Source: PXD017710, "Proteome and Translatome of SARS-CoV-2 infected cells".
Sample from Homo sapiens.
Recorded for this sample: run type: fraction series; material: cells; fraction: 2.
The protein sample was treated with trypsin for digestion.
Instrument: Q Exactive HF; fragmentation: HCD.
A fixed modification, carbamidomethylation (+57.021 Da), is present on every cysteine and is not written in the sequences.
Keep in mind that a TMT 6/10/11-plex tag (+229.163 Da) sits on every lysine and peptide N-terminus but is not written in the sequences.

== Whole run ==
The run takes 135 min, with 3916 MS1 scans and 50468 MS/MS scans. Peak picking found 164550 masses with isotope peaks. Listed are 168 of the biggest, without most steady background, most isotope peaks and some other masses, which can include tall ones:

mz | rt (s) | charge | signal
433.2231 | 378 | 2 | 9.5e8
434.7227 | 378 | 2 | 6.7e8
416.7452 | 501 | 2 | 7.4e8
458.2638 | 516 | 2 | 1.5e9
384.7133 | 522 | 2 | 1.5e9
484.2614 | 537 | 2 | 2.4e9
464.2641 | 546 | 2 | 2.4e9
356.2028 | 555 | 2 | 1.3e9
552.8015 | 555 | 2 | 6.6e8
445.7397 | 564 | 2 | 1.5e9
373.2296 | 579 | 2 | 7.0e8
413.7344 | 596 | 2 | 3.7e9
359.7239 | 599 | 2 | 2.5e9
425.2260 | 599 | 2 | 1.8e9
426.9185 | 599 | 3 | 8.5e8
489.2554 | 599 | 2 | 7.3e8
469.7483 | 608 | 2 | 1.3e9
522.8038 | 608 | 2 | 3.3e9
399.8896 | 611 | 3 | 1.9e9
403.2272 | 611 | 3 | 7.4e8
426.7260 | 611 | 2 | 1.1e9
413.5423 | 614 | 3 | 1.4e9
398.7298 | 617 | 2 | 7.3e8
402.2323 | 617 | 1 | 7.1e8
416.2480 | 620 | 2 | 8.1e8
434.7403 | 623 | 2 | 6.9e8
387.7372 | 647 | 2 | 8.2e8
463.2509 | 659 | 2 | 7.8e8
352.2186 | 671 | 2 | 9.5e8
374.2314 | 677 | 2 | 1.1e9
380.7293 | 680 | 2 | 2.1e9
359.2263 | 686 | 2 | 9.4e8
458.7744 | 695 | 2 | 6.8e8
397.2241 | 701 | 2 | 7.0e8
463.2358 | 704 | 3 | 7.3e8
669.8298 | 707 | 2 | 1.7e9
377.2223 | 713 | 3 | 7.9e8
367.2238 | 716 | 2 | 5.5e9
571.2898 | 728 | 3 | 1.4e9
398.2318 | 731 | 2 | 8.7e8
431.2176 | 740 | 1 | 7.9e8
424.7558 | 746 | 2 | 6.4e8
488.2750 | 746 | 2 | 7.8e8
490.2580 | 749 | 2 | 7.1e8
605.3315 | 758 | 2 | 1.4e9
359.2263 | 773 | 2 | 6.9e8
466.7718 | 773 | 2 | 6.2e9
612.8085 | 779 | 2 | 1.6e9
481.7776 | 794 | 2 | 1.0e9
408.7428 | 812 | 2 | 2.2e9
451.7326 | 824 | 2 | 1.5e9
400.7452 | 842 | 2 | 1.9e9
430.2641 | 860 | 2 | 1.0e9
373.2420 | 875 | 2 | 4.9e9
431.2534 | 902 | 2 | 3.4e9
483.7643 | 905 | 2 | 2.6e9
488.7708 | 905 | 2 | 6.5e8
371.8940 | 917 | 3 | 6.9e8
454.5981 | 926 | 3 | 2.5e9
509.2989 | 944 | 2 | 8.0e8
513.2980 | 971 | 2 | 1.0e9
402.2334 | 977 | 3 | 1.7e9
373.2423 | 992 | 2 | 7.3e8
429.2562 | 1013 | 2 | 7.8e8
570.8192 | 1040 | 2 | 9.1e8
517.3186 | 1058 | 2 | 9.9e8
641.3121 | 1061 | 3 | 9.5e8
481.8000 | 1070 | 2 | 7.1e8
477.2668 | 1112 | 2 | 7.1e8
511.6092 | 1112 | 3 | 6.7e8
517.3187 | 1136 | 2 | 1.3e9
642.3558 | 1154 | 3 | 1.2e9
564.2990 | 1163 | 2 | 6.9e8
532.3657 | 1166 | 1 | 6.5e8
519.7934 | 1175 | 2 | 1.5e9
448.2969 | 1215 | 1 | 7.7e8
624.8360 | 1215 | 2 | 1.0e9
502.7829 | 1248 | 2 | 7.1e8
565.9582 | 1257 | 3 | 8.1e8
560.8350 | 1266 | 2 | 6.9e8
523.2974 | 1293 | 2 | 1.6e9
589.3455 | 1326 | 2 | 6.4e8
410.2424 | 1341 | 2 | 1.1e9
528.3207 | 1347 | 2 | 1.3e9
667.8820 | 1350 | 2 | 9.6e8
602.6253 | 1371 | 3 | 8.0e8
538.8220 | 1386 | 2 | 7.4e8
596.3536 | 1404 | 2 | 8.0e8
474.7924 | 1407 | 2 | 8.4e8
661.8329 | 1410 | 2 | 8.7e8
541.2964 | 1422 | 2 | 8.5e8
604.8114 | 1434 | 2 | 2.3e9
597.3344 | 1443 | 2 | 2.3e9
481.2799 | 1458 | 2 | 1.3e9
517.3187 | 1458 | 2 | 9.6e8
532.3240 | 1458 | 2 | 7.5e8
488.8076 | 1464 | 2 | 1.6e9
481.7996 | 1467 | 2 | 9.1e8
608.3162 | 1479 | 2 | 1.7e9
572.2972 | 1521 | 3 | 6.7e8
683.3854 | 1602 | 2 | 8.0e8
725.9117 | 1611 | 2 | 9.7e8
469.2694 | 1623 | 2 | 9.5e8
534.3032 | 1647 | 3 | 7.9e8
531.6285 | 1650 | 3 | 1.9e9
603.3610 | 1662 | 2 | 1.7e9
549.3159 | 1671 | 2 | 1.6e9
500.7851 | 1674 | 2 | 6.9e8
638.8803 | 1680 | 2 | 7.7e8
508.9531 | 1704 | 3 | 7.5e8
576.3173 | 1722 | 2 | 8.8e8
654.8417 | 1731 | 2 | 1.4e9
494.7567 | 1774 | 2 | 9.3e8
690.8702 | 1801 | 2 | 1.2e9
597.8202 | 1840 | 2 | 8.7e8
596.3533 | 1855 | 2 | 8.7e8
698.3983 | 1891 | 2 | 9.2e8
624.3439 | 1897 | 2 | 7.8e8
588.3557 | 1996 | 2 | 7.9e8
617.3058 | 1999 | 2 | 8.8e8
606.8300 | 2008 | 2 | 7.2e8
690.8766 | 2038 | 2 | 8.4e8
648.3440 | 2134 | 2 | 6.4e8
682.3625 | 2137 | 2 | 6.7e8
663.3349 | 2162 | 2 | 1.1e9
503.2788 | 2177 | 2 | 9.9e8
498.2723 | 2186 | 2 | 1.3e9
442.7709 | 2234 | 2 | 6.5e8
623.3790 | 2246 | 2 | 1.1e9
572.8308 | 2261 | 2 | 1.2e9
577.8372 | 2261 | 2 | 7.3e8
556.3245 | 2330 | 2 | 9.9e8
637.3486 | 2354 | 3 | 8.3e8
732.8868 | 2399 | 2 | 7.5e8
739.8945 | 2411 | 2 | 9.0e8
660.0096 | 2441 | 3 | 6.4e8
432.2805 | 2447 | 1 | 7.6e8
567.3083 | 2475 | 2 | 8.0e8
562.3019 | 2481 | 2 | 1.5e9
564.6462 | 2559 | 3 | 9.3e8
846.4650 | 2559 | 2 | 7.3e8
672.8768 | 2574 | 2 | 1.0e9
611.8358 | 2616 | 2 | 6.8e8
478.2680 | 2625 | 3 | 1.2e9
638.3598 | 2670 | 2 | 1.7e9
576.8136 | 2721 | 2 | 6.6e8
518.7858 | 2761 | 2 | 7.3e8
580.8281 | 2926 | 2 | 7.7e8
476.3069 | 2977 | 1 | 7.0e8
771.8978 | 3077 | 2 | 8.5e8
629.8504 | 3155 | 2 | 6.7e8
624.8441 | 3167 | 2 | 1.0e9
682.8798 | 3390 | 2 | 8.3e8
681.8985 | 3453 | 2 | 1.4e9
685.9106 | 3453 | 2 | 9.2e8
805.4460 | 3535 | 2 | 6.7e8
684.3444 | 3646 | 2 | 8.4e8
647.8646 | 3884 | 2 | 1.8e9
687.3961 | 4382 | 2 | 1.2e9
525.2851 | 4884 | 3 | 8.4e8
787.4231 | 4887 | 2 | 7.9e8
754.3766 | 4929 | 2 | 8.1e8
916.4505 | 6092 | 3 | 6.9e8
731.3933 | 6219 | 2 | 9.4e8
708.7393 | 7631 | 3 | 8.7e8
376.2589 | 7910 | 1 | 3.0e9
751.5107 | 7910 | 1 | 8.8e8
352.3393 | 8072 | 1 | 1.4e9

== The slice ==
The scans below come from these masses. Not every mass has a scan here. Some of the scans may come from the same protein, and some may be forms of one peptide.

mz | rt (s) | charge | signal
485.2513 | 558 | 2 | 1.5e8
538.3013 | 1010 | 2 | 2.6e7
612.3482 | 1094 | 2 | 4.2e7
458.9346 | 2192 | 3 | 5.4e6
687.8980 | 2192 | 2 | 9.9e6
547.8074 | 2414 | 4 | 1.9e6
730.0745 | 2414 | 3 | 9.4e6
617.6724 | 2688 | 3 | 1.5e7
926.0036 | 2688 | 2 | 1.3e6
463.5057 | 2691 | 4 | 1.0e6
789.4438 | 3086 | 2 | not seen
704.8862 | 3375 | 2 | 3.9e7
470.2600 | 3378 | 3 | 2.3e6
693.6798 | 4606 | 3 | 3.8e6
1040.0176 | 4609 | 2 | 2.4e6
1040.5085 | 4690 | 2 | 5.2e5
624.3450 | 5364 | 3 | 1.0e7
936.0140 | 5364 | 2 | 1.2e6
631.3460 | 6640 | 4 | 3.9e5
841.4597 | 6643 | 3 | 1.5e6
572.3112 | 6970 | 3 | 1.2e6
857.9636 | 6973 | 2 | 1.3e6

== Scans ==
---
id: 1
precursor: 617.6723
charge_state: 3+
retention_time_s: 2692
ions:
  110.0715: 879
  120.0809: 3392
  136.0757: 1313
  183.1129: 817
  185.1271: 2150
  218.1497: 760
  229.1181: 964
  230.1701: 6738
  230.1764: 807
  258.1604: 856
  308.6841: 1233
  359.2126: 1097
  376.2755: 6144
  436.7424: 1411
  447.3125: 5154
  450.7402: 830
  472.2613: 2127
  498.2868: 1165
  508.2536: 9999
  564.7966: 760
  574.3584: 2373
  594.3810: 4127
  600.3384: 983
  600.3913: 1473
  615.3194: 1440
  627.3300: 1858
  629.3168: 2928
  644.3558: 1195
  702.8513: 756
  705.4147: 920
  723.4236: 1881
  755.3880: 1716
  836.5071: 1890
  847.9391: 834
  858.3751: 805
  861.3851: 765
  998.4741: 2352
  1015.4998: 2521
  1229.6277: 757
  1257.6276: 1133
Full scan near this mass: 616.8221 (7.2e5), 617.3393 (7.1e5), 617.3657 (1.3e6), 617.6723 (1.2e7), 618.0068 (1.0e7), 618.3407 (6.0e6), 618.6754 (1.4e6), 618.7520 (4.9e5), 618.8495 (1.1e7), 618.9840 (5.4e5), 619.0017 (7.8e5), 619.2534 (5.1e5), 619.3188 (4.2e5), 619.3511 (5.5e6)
Candidate sequences:
  EREQQDLEFAK, confident, 99%
From: 26S proteasome non-ATPase regulatory subunit 3 (PSMD3, O43242)
Annotated peaks: 120.0809 = imm. F | 229.1181 = internal DL | 230.1701 = tag ion | 258.1604 = b2++ | 359.2126 = b1 | 376.2755 = y1 | 447.3125 = y2 | 450.7402 = b5++ | 498.2868 = b2-NH3 | 508.2536 = b6++ | 564.7966 = b7++ | 594.3810 = y3 | 627.3300 = b3-NH3 | 629.3168 = b8++ | 644.3558 = b3 | 702.8513 = b9++ | 705.4147 = y4-H2O | 723.4236 = y4 | 755.3880 = b4-NH3 | 836.5071 = y5 | 998.4741 = b6-NH3 | 1015.4998 = b6 | 1229.6277 = a8 | 1257.6276 = b8

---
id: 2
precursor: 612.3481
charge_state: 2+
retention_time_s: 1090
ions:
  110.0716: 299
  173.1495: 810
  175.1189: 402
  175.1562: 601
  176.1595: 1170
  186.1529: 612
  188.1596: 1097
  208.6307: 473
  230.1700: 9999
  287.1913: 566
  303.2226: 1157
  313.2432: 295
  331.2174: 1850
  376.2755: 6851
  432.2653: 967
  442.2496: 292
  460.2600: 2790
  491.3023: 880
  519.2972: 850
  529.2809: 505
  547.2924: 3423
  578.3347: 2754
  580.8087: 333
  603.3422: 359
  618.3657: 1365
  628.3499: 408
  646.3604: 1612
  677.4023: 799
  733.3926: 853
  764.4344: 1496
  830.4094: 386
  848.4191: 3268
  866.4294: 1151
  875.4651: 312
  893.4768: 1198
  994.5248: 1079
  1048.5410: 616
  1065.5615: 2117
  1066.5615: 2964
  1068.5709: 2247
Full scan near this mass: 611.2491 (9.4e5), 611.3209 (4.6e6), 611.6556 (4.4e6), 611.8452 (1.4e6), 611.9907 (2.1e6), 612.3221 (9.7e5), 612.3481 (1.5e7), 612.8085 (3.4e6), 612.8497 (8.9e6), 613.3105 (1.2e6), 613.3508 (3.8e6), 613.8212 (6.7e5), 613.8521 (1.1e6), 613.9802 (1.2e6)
Candidate sequences:
  TESVSDK, confident, 99%
From: Ataxin-2-like protein (ATXN2L, Q8WWM7)
Annotated peaks: 230.1700 = tag ion | 303.2226 = a1 | 331.2174 = b1 | 376.2755 = y1 | 432.2653 = a2 | 442.2496 = b2-H2O | 460.2600 = b2 | 491.3023 = y2 | 519.2972 = a3 | 529.2809 = b3-H2O | 547.2924 = b3 | 578.3347 = y3 | 603.3422 = precursor-H2O++ | 618.3657 = a4 | 628.3499 = b4-H2O | 646.3604 = b4 | 677.4023 = y4 | 733.3926 = b5 | 764.4344 = y5 | 830.4094 = b6-H2O | 848.4191 = b6 | 875.4651 = y6-H2O | 893.4768 = y6

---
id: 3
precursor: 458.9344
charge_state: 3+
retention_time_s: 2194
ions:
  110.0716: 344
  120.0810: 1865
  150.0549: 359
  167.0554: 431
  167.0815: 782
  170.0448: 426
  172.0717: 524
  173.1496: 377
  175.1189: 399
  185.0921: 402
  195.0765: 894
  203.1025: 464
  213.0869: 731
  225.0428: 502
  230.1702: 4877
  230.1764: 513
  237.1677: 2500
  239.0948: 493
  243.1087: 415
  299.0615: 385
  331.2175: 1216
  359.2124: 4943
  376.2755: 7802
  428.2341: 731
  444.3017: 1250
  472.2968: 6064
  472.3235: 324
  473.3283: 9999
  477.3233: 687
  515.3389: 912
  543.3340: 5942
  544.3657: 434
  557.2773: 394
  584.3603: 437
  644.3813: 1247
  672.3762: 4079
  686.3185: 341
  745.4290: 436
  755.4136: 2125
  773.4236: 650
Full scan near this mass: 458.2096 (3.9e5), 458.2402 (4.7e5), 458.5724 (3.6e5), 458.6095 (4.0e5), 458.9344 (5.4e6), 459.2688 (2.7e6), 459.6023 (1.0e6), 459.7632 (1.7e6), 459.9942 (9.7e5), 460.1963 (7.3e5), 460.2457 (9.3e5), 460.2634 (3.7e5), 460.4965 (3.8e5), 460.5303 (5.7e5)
Candidate sequences:
  ELAETEPK, confident, 99%
From: Structural maintenance of chromosomes protein 3 (SMC3, Q9UQE7)
Annotated peaks: 230.1702 = tag ion | 237.1677 = y2++ | 331.2175 = a1 | 359.2124 = b1 | 376.2755 = y1 | 444.3017 = a2 | 472.2968 = b2 | 473.3283 = y2 | 515.3389 = a3 | 543.3340 = b3 | 584.3603 = y3-H2O | 644.3813 = a4 | 672.3762 = b4 | 745.4290 = a5 | 755.4136 = b5-H2O | 773.4236 = b5

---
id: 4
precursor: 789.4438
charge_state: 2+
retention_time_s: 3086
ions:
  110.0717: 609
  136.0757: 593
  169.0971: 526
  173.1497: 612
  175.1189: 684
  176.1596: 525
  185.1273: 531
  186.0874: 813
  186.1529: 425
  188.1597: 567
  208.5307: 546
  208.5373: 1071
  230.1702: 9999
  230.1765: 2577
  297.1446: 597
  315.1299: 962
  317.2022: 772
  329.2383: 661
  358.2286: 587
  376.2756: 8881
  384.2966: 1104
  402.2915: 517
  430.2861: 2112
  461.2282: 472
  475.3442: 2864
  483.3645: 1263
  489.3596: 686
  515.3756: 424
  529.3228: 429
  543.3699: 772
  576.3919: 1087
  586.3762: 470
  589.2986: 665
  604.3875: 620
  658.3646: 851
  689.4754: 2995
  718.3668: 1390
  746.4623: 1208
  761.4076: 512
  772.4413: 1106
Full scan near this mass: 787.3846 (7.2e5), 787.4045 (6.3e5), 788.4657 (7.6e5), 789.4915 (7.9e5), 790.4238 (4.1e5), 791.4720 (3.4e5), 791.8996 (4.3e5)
Candidate sequences: no peptide assigned

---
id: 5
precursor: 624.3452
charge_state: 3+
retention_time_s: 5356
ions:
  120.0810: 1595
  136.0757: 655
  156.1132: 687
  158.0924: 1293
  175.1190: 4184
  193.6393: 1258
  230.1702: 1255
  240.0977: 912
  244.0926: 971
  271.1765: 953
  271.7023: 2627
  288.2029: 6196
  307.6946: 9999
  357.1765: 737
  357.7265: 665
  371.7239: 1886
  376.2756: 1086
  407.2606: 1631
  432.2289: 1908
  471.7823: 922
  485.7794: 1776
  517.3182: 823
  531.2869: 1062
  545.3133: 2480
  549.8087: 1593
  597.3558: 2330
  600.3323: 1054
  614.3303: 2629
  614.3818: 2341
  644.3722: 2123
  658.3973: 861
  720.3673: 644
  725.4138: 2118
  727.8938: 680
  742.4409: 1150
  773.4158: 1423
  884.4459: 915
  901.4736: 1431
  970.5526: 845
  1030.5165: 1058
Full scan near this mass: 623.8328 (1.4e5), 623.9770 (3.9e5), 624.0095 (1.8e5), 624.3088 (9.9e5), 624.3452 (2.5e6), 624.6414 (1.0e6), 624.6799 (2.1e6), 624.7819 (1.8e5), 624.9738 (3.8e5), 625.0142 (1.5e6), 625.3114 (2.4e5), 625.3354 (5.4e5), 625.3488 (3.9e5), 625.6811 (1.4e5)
Candidate sequences:
  RLDQVEQELNELR, confident, 99%
From: Structural maintenance of chromosomes protein 3 (SMC3, Q9UQE7)
Annotated peaks: 158.0924 = y1-NH3 | 175.1190 = y1 | 193.6393 = b1++ | 230.1702 = tag ion | 244.0926 = internal DQ | 271.1765 = y2-NH3 | 288.2029 = y2 | 307.6946 = b3++ | 357.1765 = internal LDQ | 371.7239 = b4++ | 485.7794 = b6++ | 531.2869 = y4 | 549.8087 = b7++ | 597.3558 = b3-NH3 | 614.3303 = b8++ | 614.3818 = b3 | 644.3722 = y5 | 725.4138 = b4-NH3 | 727.8938 = b10++ | 742.4409 = b4 | 773.4158 = y6 | 884.4459 = y7-NH3 | 901.4736 = y7 | 970.5526 = b6 | 1030.5165 = y8

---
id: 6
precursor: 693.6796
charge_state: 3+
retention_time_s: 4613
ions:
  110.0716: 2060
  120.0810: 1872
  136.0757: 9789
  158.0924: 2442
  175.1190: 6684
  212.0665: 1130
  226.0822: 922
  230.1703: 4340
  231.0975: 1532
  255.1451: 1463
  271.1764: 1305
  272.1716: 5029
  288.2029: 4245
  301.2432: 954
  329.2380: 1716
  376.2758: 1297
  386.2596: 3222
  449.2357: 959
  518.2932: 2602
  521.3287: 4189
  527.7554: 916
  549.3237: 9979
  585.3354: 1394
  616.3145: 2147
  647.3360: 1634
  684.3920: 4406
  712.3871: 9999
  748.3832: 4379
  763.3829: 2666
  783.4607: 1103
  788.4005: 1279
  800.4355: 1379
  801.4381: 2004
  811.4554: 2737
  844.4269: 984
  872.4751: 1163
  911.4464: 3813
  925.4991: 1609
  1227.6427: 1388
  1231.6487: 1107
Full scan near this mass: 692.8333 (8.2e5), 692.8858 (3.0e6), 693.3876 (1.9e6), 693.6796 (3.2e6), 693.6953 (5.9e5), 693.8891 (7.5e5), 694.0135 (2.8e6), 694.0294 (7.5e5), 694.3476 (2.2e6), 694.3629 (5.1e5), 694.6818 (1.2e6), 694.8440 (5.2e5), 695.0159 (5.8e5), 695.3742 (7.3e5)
Candidate sequences:
  VGYYVNNEYTETELR, confident, 99%
From: Histone chaperone ASF1A (ASF1A, Q9Y294)
Annotated peaks: 136.0757 = imm. Y | 158.0924 = y1-NH3 | 175.1190 = y1 | 230.1703 = tag ion | 231.0975 = internal TE | 271.1764 = y2-NH3 | 288.2029 = y2 | 301.2432 = a1 | 329.2380 = b1 | 386.2596 = b2 | 518.2932 = y4 | 521.3287 = a3 | 549.3237 = b3 | 647.3360 = y5 | 684.3920 = a4 | 712.3871 = b4 | 748.3832 = y6 | 783.4607 = a5 | 811.4554 = b5 | 911.4464 = y7 | 925.4991 = b6

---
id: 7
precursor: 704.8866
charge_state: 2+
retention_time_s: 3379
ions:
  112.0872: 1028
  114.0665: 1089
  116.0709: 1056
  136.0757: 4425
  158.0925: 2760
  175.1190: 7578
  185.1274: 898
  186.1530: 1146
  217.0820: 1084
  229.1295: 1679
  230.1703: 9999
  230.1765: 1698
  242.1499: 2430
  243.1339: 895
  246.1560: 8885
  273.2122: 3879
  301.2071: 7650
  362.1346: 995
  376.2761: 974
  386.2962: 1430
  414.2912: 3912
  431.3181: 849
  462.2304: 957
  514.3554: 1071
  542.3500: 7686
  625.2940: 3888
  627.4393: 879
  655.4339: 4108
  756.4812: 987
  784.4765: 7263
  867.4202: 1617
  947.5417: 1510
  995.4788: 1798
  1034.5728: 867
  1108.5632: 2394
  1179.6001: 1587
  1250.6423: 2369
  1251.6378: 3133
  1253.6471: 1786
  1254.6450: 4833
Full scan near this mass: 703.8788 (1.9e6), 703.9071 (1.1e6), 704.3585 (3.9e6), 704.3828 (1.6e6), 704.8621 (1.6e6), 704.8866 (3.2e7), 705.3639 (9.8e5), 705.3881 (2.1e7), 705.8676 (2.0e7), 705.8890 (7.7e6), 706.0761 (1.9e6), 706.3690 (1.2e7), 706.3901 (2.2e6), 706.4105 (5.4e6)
Candidate sequences:
  AIQLEYSEAR, confident, 99%
From: 26S proteasome non-ATPase regulatory subunit 3 (PSMD3, O43242)
Annotated peaks: 112.0872 = imm. R-NH3 | 136.0757 = imm. Y | 158.0925 = y1-NH3 | 175.1190 = y1 | 217.0820 = internal SE | 229.1295 = y2-NH3 | 230.1703 = tag ion | 242.1499 = internal IQ | 243.1339 = internal LE | 246.1560 = y2 | 273.2122 = a1 | 301.2071 = b1 | 386.2962 = a2 | 414.2912 = b2 | 462.2304 = y4 | 514.3554 = a3 | 542.3500 = b3 | 625.2940 = y5 | 627.4393 = a4 | 655.4339 = b4 | 756.4812 = a5 | 784.4765 = b5 | 867.4202 = y7 | 947.5417 = b6 | 995.4788 = y8 | 1034.5728 = b7 | 1108.5632 = y9

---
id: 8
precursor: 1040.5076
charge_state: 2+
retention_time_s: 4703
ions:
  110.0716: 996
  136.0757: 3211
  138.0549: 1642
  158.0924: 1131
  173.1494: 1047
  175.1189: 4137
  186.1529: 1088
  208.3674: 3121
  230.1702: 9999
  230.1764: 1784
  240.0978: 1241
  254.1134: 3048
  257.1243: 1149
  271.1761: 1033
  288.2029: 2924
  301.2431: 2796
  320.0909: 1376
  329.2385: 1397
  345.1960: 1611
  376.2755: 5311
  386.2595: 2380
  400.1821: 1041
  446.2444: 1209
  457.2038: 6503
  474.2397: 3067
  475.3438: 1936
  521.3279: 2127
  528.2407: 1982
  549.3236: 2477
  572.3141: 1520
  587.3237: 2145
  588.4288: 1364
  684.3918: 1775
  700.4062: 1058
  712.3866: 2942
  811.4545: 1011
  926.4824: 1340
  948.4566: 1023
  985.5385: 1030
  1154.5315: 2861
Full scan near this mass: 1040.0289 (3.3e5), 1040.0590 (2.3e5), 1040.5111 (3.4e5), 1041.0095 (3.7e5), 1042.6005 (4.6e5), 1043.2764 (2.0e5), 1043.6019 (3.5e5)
Relative to scan 6, the neutral mass is about 0.98 Da heavier. The peaks in common include that scan's b1, b2, b3, b4, b5, y1 and y2. Moved by the same mass: scan 6's b6 to 926.4824.
Candidate sequences:
  VGYYVN(deam)NEYTETELR, confident, 99%
From: Histone chaperone ASF1A (ASF1A, Q9Y294)
Annotated peaks: 136.0757 = imm. Y | 158.0924 = y1-NH3 | 175.1189 = y1 | 230.1702 = tag ion | 271.1761 = y2-NH3 | 288.2029 = y2 | 301.2431 = a1 | 329.2385 = b1 | 386.2595 = b2 | 521.3279 = a3 | 549.3236 = b3 | 684.3918 = a4 | 712.3866 = b4 | 811.4545 = b5 | 926.4824 = b6 | 1154.5315 = y9

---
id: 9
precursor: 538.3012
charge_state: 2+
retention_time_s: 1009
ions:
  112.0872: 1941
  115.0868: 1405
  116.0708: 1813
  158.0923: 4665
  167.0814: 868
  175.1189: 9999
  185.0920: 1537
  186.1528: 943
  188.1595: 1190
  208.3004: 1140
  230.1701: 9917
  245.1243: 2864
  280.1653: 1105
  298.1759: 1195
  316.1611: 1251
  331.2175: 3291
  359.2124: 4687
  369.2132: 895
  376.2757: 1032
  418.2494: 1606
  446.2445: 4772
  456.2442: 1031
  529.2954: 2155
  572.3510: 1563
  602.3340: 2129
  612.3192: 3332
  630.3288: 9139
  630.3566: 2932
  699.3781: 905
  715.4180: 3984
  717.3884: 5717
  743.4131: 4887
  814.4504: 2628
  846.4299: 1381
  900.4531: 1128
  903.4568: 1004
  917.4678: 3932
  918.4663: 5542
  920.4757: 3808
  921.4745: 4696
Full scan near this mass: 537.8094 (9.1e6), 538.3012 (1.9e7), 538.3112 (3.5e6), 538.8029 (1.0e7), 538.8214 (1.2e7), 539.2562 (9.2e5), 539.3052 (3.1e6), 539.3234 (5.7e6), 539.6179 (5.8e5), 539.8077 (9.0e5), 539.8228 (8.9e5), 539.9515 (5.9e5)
Candidate sequences:
  ESPSLASR, confident, 99%
From: Ataxin-2-like protein (ATXN2L, Q8WWM7)
Annotated peaks: 112.0872 = imm. R-NH3 | 158.0923 = y1-NH3 | 167.0814 = internal SP-H2O | 175.1189 = y1 | 185.0920 = internal SP | 230.1701 = tag ion | 245.1243 = y2-NH3 | 280.1653 = internal PSL-H2O | 298.1759 = internal PSL | 316.1611 = y3-NH3 | 331.2175 = a1 | 359.2124 = b1 | 369.2132 = internal PSLA | 418.2494 = a2 | 446.2445 = b2 | 456.2442 = internal PSLAS | 529.2954 = precursor-H2O++ | 602.3340 = a4 | 612.3192 = b4-H2O | 630.3288 = b4 | 630.3566 = y6 | 699.3781 = y7-H2O | 715.4180 = a5 | 717.3884 = y7 | 743.4131 = b5 | 814.4504 = b6

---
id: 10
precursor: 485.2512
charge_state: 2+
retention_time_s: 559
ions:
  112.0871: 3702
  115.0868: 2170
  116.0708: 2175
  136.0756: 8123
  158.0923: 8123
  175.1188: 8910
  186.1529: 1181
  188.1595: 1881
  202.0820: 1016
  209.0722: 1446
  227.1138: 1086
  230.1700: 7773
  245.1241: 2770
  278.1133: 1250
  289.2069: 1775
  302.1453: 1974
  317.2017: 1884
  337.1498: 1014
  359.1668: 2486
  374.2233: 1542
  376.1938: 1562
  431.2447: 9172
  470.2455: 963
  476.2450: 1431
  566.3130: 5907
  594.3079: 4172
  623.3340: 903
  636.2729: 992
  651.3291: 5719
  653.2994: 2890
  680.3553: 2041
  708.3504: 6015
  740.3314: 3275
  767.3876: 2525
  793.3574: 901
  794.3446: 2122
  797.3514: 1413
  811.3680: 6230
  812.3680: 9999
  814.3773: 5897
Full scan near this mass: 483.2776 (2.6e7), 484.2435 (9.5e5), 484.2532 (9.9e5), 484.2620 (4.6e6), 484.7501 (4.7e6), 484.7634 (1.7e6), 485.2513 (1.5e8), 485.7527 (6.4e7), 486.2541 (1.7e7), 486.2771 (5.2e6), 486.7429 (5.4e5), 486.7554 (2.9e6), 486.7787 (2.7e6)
Candidate sequences:
  SGGYGGSR, confident, 99%
From: Cold-inducible RNA-binding protein (CIRBP, Q14011)
Annotated peaks: 112.0871 = imm. R-NH3 | 136.0756 = imm. Y | 158.0923 = y1-NH3 | 175.1188 = y1 | 202.0820 = internal GGS | 230.1700 = tag ion | 245.1241 = y2-NH3 | 278.1133 = internal GGY | 289.2069 = a1 | 302.1453 = y3-NH3 | 317.2017 = b1 | 359.1668 = y4-NH3 | 374.2233 = b2 | 376.1938 = y4 | 431.2447 = b3 | 476.2450 = precursor-H2O++ | 566.3130 = a4 | 594.3079 = b4 | 623.3340 = a5 | 636.2729 = y7-NH3 | 651.3291 = b5 | 653.2994 = y7 | 680.3553 = a6 | 708.3504 = b6

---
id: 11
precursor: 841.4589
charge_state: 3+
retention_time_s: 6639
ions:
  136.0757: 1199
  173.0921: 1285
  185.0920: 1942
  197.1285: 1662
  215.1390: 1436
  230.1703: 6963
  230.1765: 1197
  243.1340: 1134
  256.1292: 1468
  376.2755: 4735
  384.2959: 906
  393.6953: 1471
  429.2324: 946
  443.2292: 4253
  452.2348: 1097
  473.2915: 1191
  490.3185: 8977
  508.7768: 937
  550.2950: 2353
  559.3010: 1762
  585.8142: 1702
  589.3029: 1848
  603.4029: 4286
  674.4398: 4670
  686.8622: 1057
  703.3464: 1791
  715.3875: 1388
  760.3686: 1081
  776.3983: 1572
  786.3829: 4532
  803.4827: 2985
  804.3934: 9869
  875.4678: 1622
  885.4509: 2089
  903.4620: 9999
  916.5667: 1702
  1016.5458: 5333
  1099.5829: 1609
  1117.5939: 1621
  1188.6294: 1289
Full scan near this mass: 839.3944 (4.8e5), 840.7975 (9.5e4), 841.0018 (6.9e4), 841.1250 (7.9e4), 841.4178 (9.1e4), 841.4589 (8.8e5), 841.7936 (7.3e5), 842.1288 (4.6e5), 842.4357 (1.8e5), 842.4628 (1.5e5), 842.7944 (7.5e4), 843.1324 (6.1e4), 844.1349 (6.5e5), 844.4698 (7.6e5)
Candidate sequences:
  ETEGGTVLTATTSELEAINK, confident, 99%
From: Structural maintenance of chromosomes protein 3 (SMC3, Q9UQE7)
Annotated peaks: 173.0921 = internal TA | 197.1285 = internal LT-H2O | 215.1390 = internal LT | 230.1703 = tag ion | 243.1340 = internal EL | 376.2755 = y1 | 473.2915 = y2-NH3 | 490.3185 = y2 | 589.3029 = b3 | 603.4029 = y3 | 674.4398 = y4 | 703.3464 = b5 | 776.3983 = a6 | 786.3829 = b6-H2O | 803.4827 = y5 | 804.3934 = b6 | 875.4678 = a7 | 885.4509 = b7-H2O | 903.4620 = b7 | 916.5667 = y6 | 1016.5458 = b8 | 1099.5829 = b9-H2O | 1117.5939 = b9 | 1188.6294 = b10

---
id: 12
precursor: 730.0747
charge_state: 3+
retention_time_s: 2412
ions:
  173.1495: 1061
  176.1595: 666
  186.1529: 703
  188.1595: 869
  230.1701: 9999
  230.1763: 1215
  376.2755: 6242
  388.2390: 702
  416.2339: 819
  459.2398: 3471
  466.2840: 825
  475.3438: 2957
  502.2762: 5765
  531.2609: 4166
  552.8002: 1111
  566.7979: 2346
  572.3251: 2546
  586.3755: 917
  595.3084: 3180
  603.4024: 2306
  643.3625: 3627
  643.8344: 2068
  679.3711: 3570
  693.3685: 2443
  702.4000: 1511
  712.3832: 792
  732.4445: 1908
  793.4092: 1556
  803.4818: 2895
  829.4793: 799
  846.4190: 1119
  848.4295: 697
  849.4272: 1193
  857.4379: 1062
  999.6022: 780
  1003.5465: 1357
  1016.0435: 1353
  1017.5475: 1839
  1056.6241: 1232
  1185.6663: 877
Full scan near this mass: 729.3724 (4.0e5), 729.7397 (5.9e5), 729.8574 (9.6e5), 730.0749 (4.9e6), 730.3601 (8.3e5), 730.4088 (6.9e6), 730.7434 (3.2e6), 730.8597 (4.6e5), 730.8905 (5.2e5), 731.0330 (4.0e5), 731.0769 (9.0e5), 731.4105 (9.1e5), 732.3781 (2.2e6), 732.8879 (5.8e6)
Candidate sequences:
  GEDKDEGPVAEQVK, confident, 99%
From: Ataxin-2-like protein (ATXN2L, Q8WWM7)
Annotated peaks: 230.1701 = tag ion | 376.2755 = y1 | 388.2390 = a2 | 416.2339 = b2 | 475.3438 = y2 | 502.2762 = b5++ | 531.2609 = b3 | 566.7979 = b6++ | 586.3755 = y3-NH3 | 595.3084 = b7++ | 603.4024 = y3 | 643.8344 = b8++ | 693.3685 = b9++ | 732.4445 = y4 | 793.4092 = b11++ | 803.4818 = y5 | 829.4793 = y11++ | 848.4295 = b12-H2O++ | 857.4379 = b12++ | 999.6022 = y7 | 1003.5465 = b5 | 1056.6241 = y8 | 1185.6663 = y9

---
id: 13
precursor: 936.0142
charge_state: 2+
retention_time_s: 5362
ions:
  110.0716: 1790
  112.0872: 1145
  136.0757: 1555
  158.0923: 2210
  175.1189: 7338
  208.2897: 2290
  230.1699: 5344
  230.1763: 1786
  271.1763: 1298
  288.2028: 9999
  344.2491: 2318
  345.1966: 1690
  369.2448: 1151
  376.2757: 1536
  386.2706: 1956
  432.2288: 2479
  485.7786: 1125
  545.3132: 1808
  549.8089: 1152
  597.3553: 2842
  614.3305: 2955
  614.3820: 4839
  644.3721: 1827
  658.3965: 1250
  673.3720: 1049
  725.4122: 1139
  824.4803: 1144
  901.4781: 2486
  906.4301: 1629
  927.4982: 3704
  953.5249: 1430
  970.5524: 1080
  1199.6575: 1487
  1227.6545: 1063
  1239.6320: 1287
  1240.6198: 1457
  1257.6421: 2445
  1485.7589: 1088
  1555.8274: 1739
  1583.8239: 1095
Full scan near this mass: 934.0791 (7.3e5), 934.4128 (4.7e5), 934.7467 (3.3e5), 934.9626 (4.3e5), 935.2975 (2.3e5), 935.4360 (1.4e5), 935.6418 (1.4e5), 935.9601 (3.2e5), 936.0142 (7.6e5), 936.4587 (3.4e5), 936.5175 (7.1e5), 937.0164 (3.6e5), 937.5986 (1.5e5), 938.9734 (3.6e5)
The same neutral mass as scan 5, at another charge and at about the same time. Shared peaks include that scan's b6, b6++, b7++, b8++, y1, y2, y5 and y7.
Candidate sequences:
  RLDQVEQELNELR, confident, 99%
From: Structural maintenance of chromosomes protein 3 (SMC3, Q9UQE7)
Annotated peaks: 112.0872 = imm. R-NH3 | 158.0923 = y1-NH3 | 175.1189 = y1 | 230.1699 = tag ion | 271.1763 = y2-NH3 | 288.2028 = y2 | 386.2706 = b1 | 485.7786 = b6++ | 549.8089 = b7++ | 597.3553 = b3-NH3 | 614.3305 = b8++ | 614.3820 = b3 | 644.3721 = y5 | 725.4122 = b4-NH3 | 824.4803 = b5-NH3 | 901.4781 = y7 | 927.4982 = precursor-NH3++ | 953.5249 = b6-NH3 | 970.5524 = b6 | 1199.6575 = a8 | 1227.6545 = b8 | 1239.6320 = y10-H2O | 1240.6198 = y10-NH3 | 1257.6421 = y10 | 1485.7589 = y12 | 1555.8274 = a11 | 1583.8239 = b11

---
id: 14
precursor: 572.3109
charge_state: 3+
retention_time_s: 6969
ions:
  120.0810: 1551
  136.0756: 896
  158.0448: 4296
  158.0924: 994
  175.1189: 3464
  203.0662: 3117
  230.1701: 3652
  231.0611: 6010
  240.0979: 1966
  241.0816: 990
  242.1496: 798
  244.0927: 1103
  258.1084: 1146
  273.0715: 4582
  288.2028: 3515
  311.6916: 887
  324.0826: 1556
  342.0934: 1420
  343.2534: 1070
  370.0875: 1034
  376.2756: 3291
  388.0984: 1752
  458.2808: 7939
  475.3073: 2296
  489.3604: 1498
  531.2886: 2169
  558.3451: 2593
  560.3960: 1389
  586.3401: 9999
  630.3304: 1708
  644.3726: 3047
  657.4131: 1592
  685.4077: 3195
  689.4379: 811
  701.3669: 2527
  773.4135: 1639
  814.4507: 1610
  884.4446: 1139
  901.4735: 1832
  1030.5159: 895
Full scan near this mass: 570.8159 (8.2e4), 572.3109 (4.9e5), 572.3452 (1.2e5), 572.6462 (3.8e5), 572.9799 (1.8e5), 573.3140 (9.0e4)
Against scan 5, the neutral mass is about 156.10 Da lighter. Shared peaks include that scan's y1, y2, y4, y5, y6, y7 and y8. Shifted by that mass: that scan's b3 to 458.2808 (b2 here), b4 to 586.3401 (b3 here), b6 to 814.4507 (b5 here).
Candidate sequences:
  LDQVEQELNELR, confident, 99%
From: Structural maintenance of chromosomes protein 3 (SMC3, Q9UQE7)
Annotated peaks: 158.0924 = y1-NH3 | 175.1189 = y1 | 230.1701 = tag ion | 240.0979 = internal EQ-H2O | 244.0927 = internal DQ | 258.1084 = internal EQ | 288.2028 = y2 | 343.2534 = b1 | 458.2808 = b2 | 531.2886 = y4 | 558.3451 = a3 | 586.3401 = b3 | 644.3726 = y5 | 657.4131 = a4 | 685.4077 = b4 | 773.4135 = y6 | 814.4507 = b5 | 884.4446 = y7-NH3 | 901.4735 = y7 | 1030.5159 = y8

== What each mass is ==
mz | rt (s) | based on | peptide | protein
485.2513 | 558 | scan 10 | SGGYGGSR | CIRBP
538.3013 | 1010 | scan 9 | ESPSLASR | ATXN2L
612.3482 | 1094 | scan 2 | TESVSDK | ATXN2L
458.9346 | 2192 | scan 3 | ELAETEPK | SMC3
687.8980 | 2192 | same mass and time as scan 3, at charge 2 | ELAETEPK | SMC3
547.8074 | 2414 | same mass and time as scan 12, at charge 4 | GEDKDEGPVAEQVK | ATXN2L
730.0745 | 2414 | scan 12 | GEDKDEGPVAEQVK | ATXN2L
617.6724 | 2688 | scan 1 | EREQQDLEFAK | PSMD3
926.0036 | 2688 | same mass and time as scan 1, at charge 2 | EREQQDLEFAK | PSMD3
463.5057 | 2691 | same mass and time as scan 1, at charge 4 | EREQQDLEFAK | PSMD3
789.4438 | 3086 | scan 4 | unassigned | -
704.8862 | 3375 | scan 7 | AIQLEYSEAR | PSMD3
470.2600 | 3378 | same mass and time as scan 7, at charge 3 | AIQLEYSEAR | PSMD3
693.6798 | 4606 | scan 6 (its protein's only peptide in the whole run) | VGYYVNNEYTETELR | ASF1A (rests on one peptide)
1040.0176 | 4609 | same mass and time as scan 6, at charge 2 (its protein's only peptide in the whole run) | VGYYVNNEYTETELR | ASF1A (rests on one peptide)
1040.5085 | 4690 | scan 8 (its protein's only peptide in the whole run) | VGYYVN(deam)NEYTETELR | ASF1A (rests on one peptide)
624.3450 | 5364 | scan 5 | RLDQVEQELNELR | SMC3
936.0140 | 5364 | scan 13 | RLDQVEQELNELR | SMC3
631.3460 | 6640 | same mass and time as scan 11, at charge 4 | ETEGGTVLTATTSELEAINK | SMC3
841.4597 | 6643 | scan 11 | ETEGGTVLTATTSELEAINK | SMC3
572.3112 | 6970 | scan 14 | LDQVEQELNELR | SMC3
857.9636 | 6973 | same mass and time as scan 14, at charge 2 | LDQVEQELNELR | SMC3

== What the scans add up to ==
- Scans 1 and 7: 2 peptides of 26S proteasome non-ATPase regulatory subunit 3 (PSMD3, O43242). These scans cover residues 297-306 and 513-523 of its 534 residues.
- Scans 2, 9 and 12: 3 peptides of Ataxin-2-like protein (ATXN2L, Q8WWM7). These scans cover residues 338-345, 600-606 and 642-655 of its 1075 residues.
- Scans 3, 5, 11, 13 and 14: 4 peptides of Structural maintenance of chromosomes protein 3 (SMC3, Q9UQE7). These scans cover residues 343-350 and 839-871 of its 1217 residues.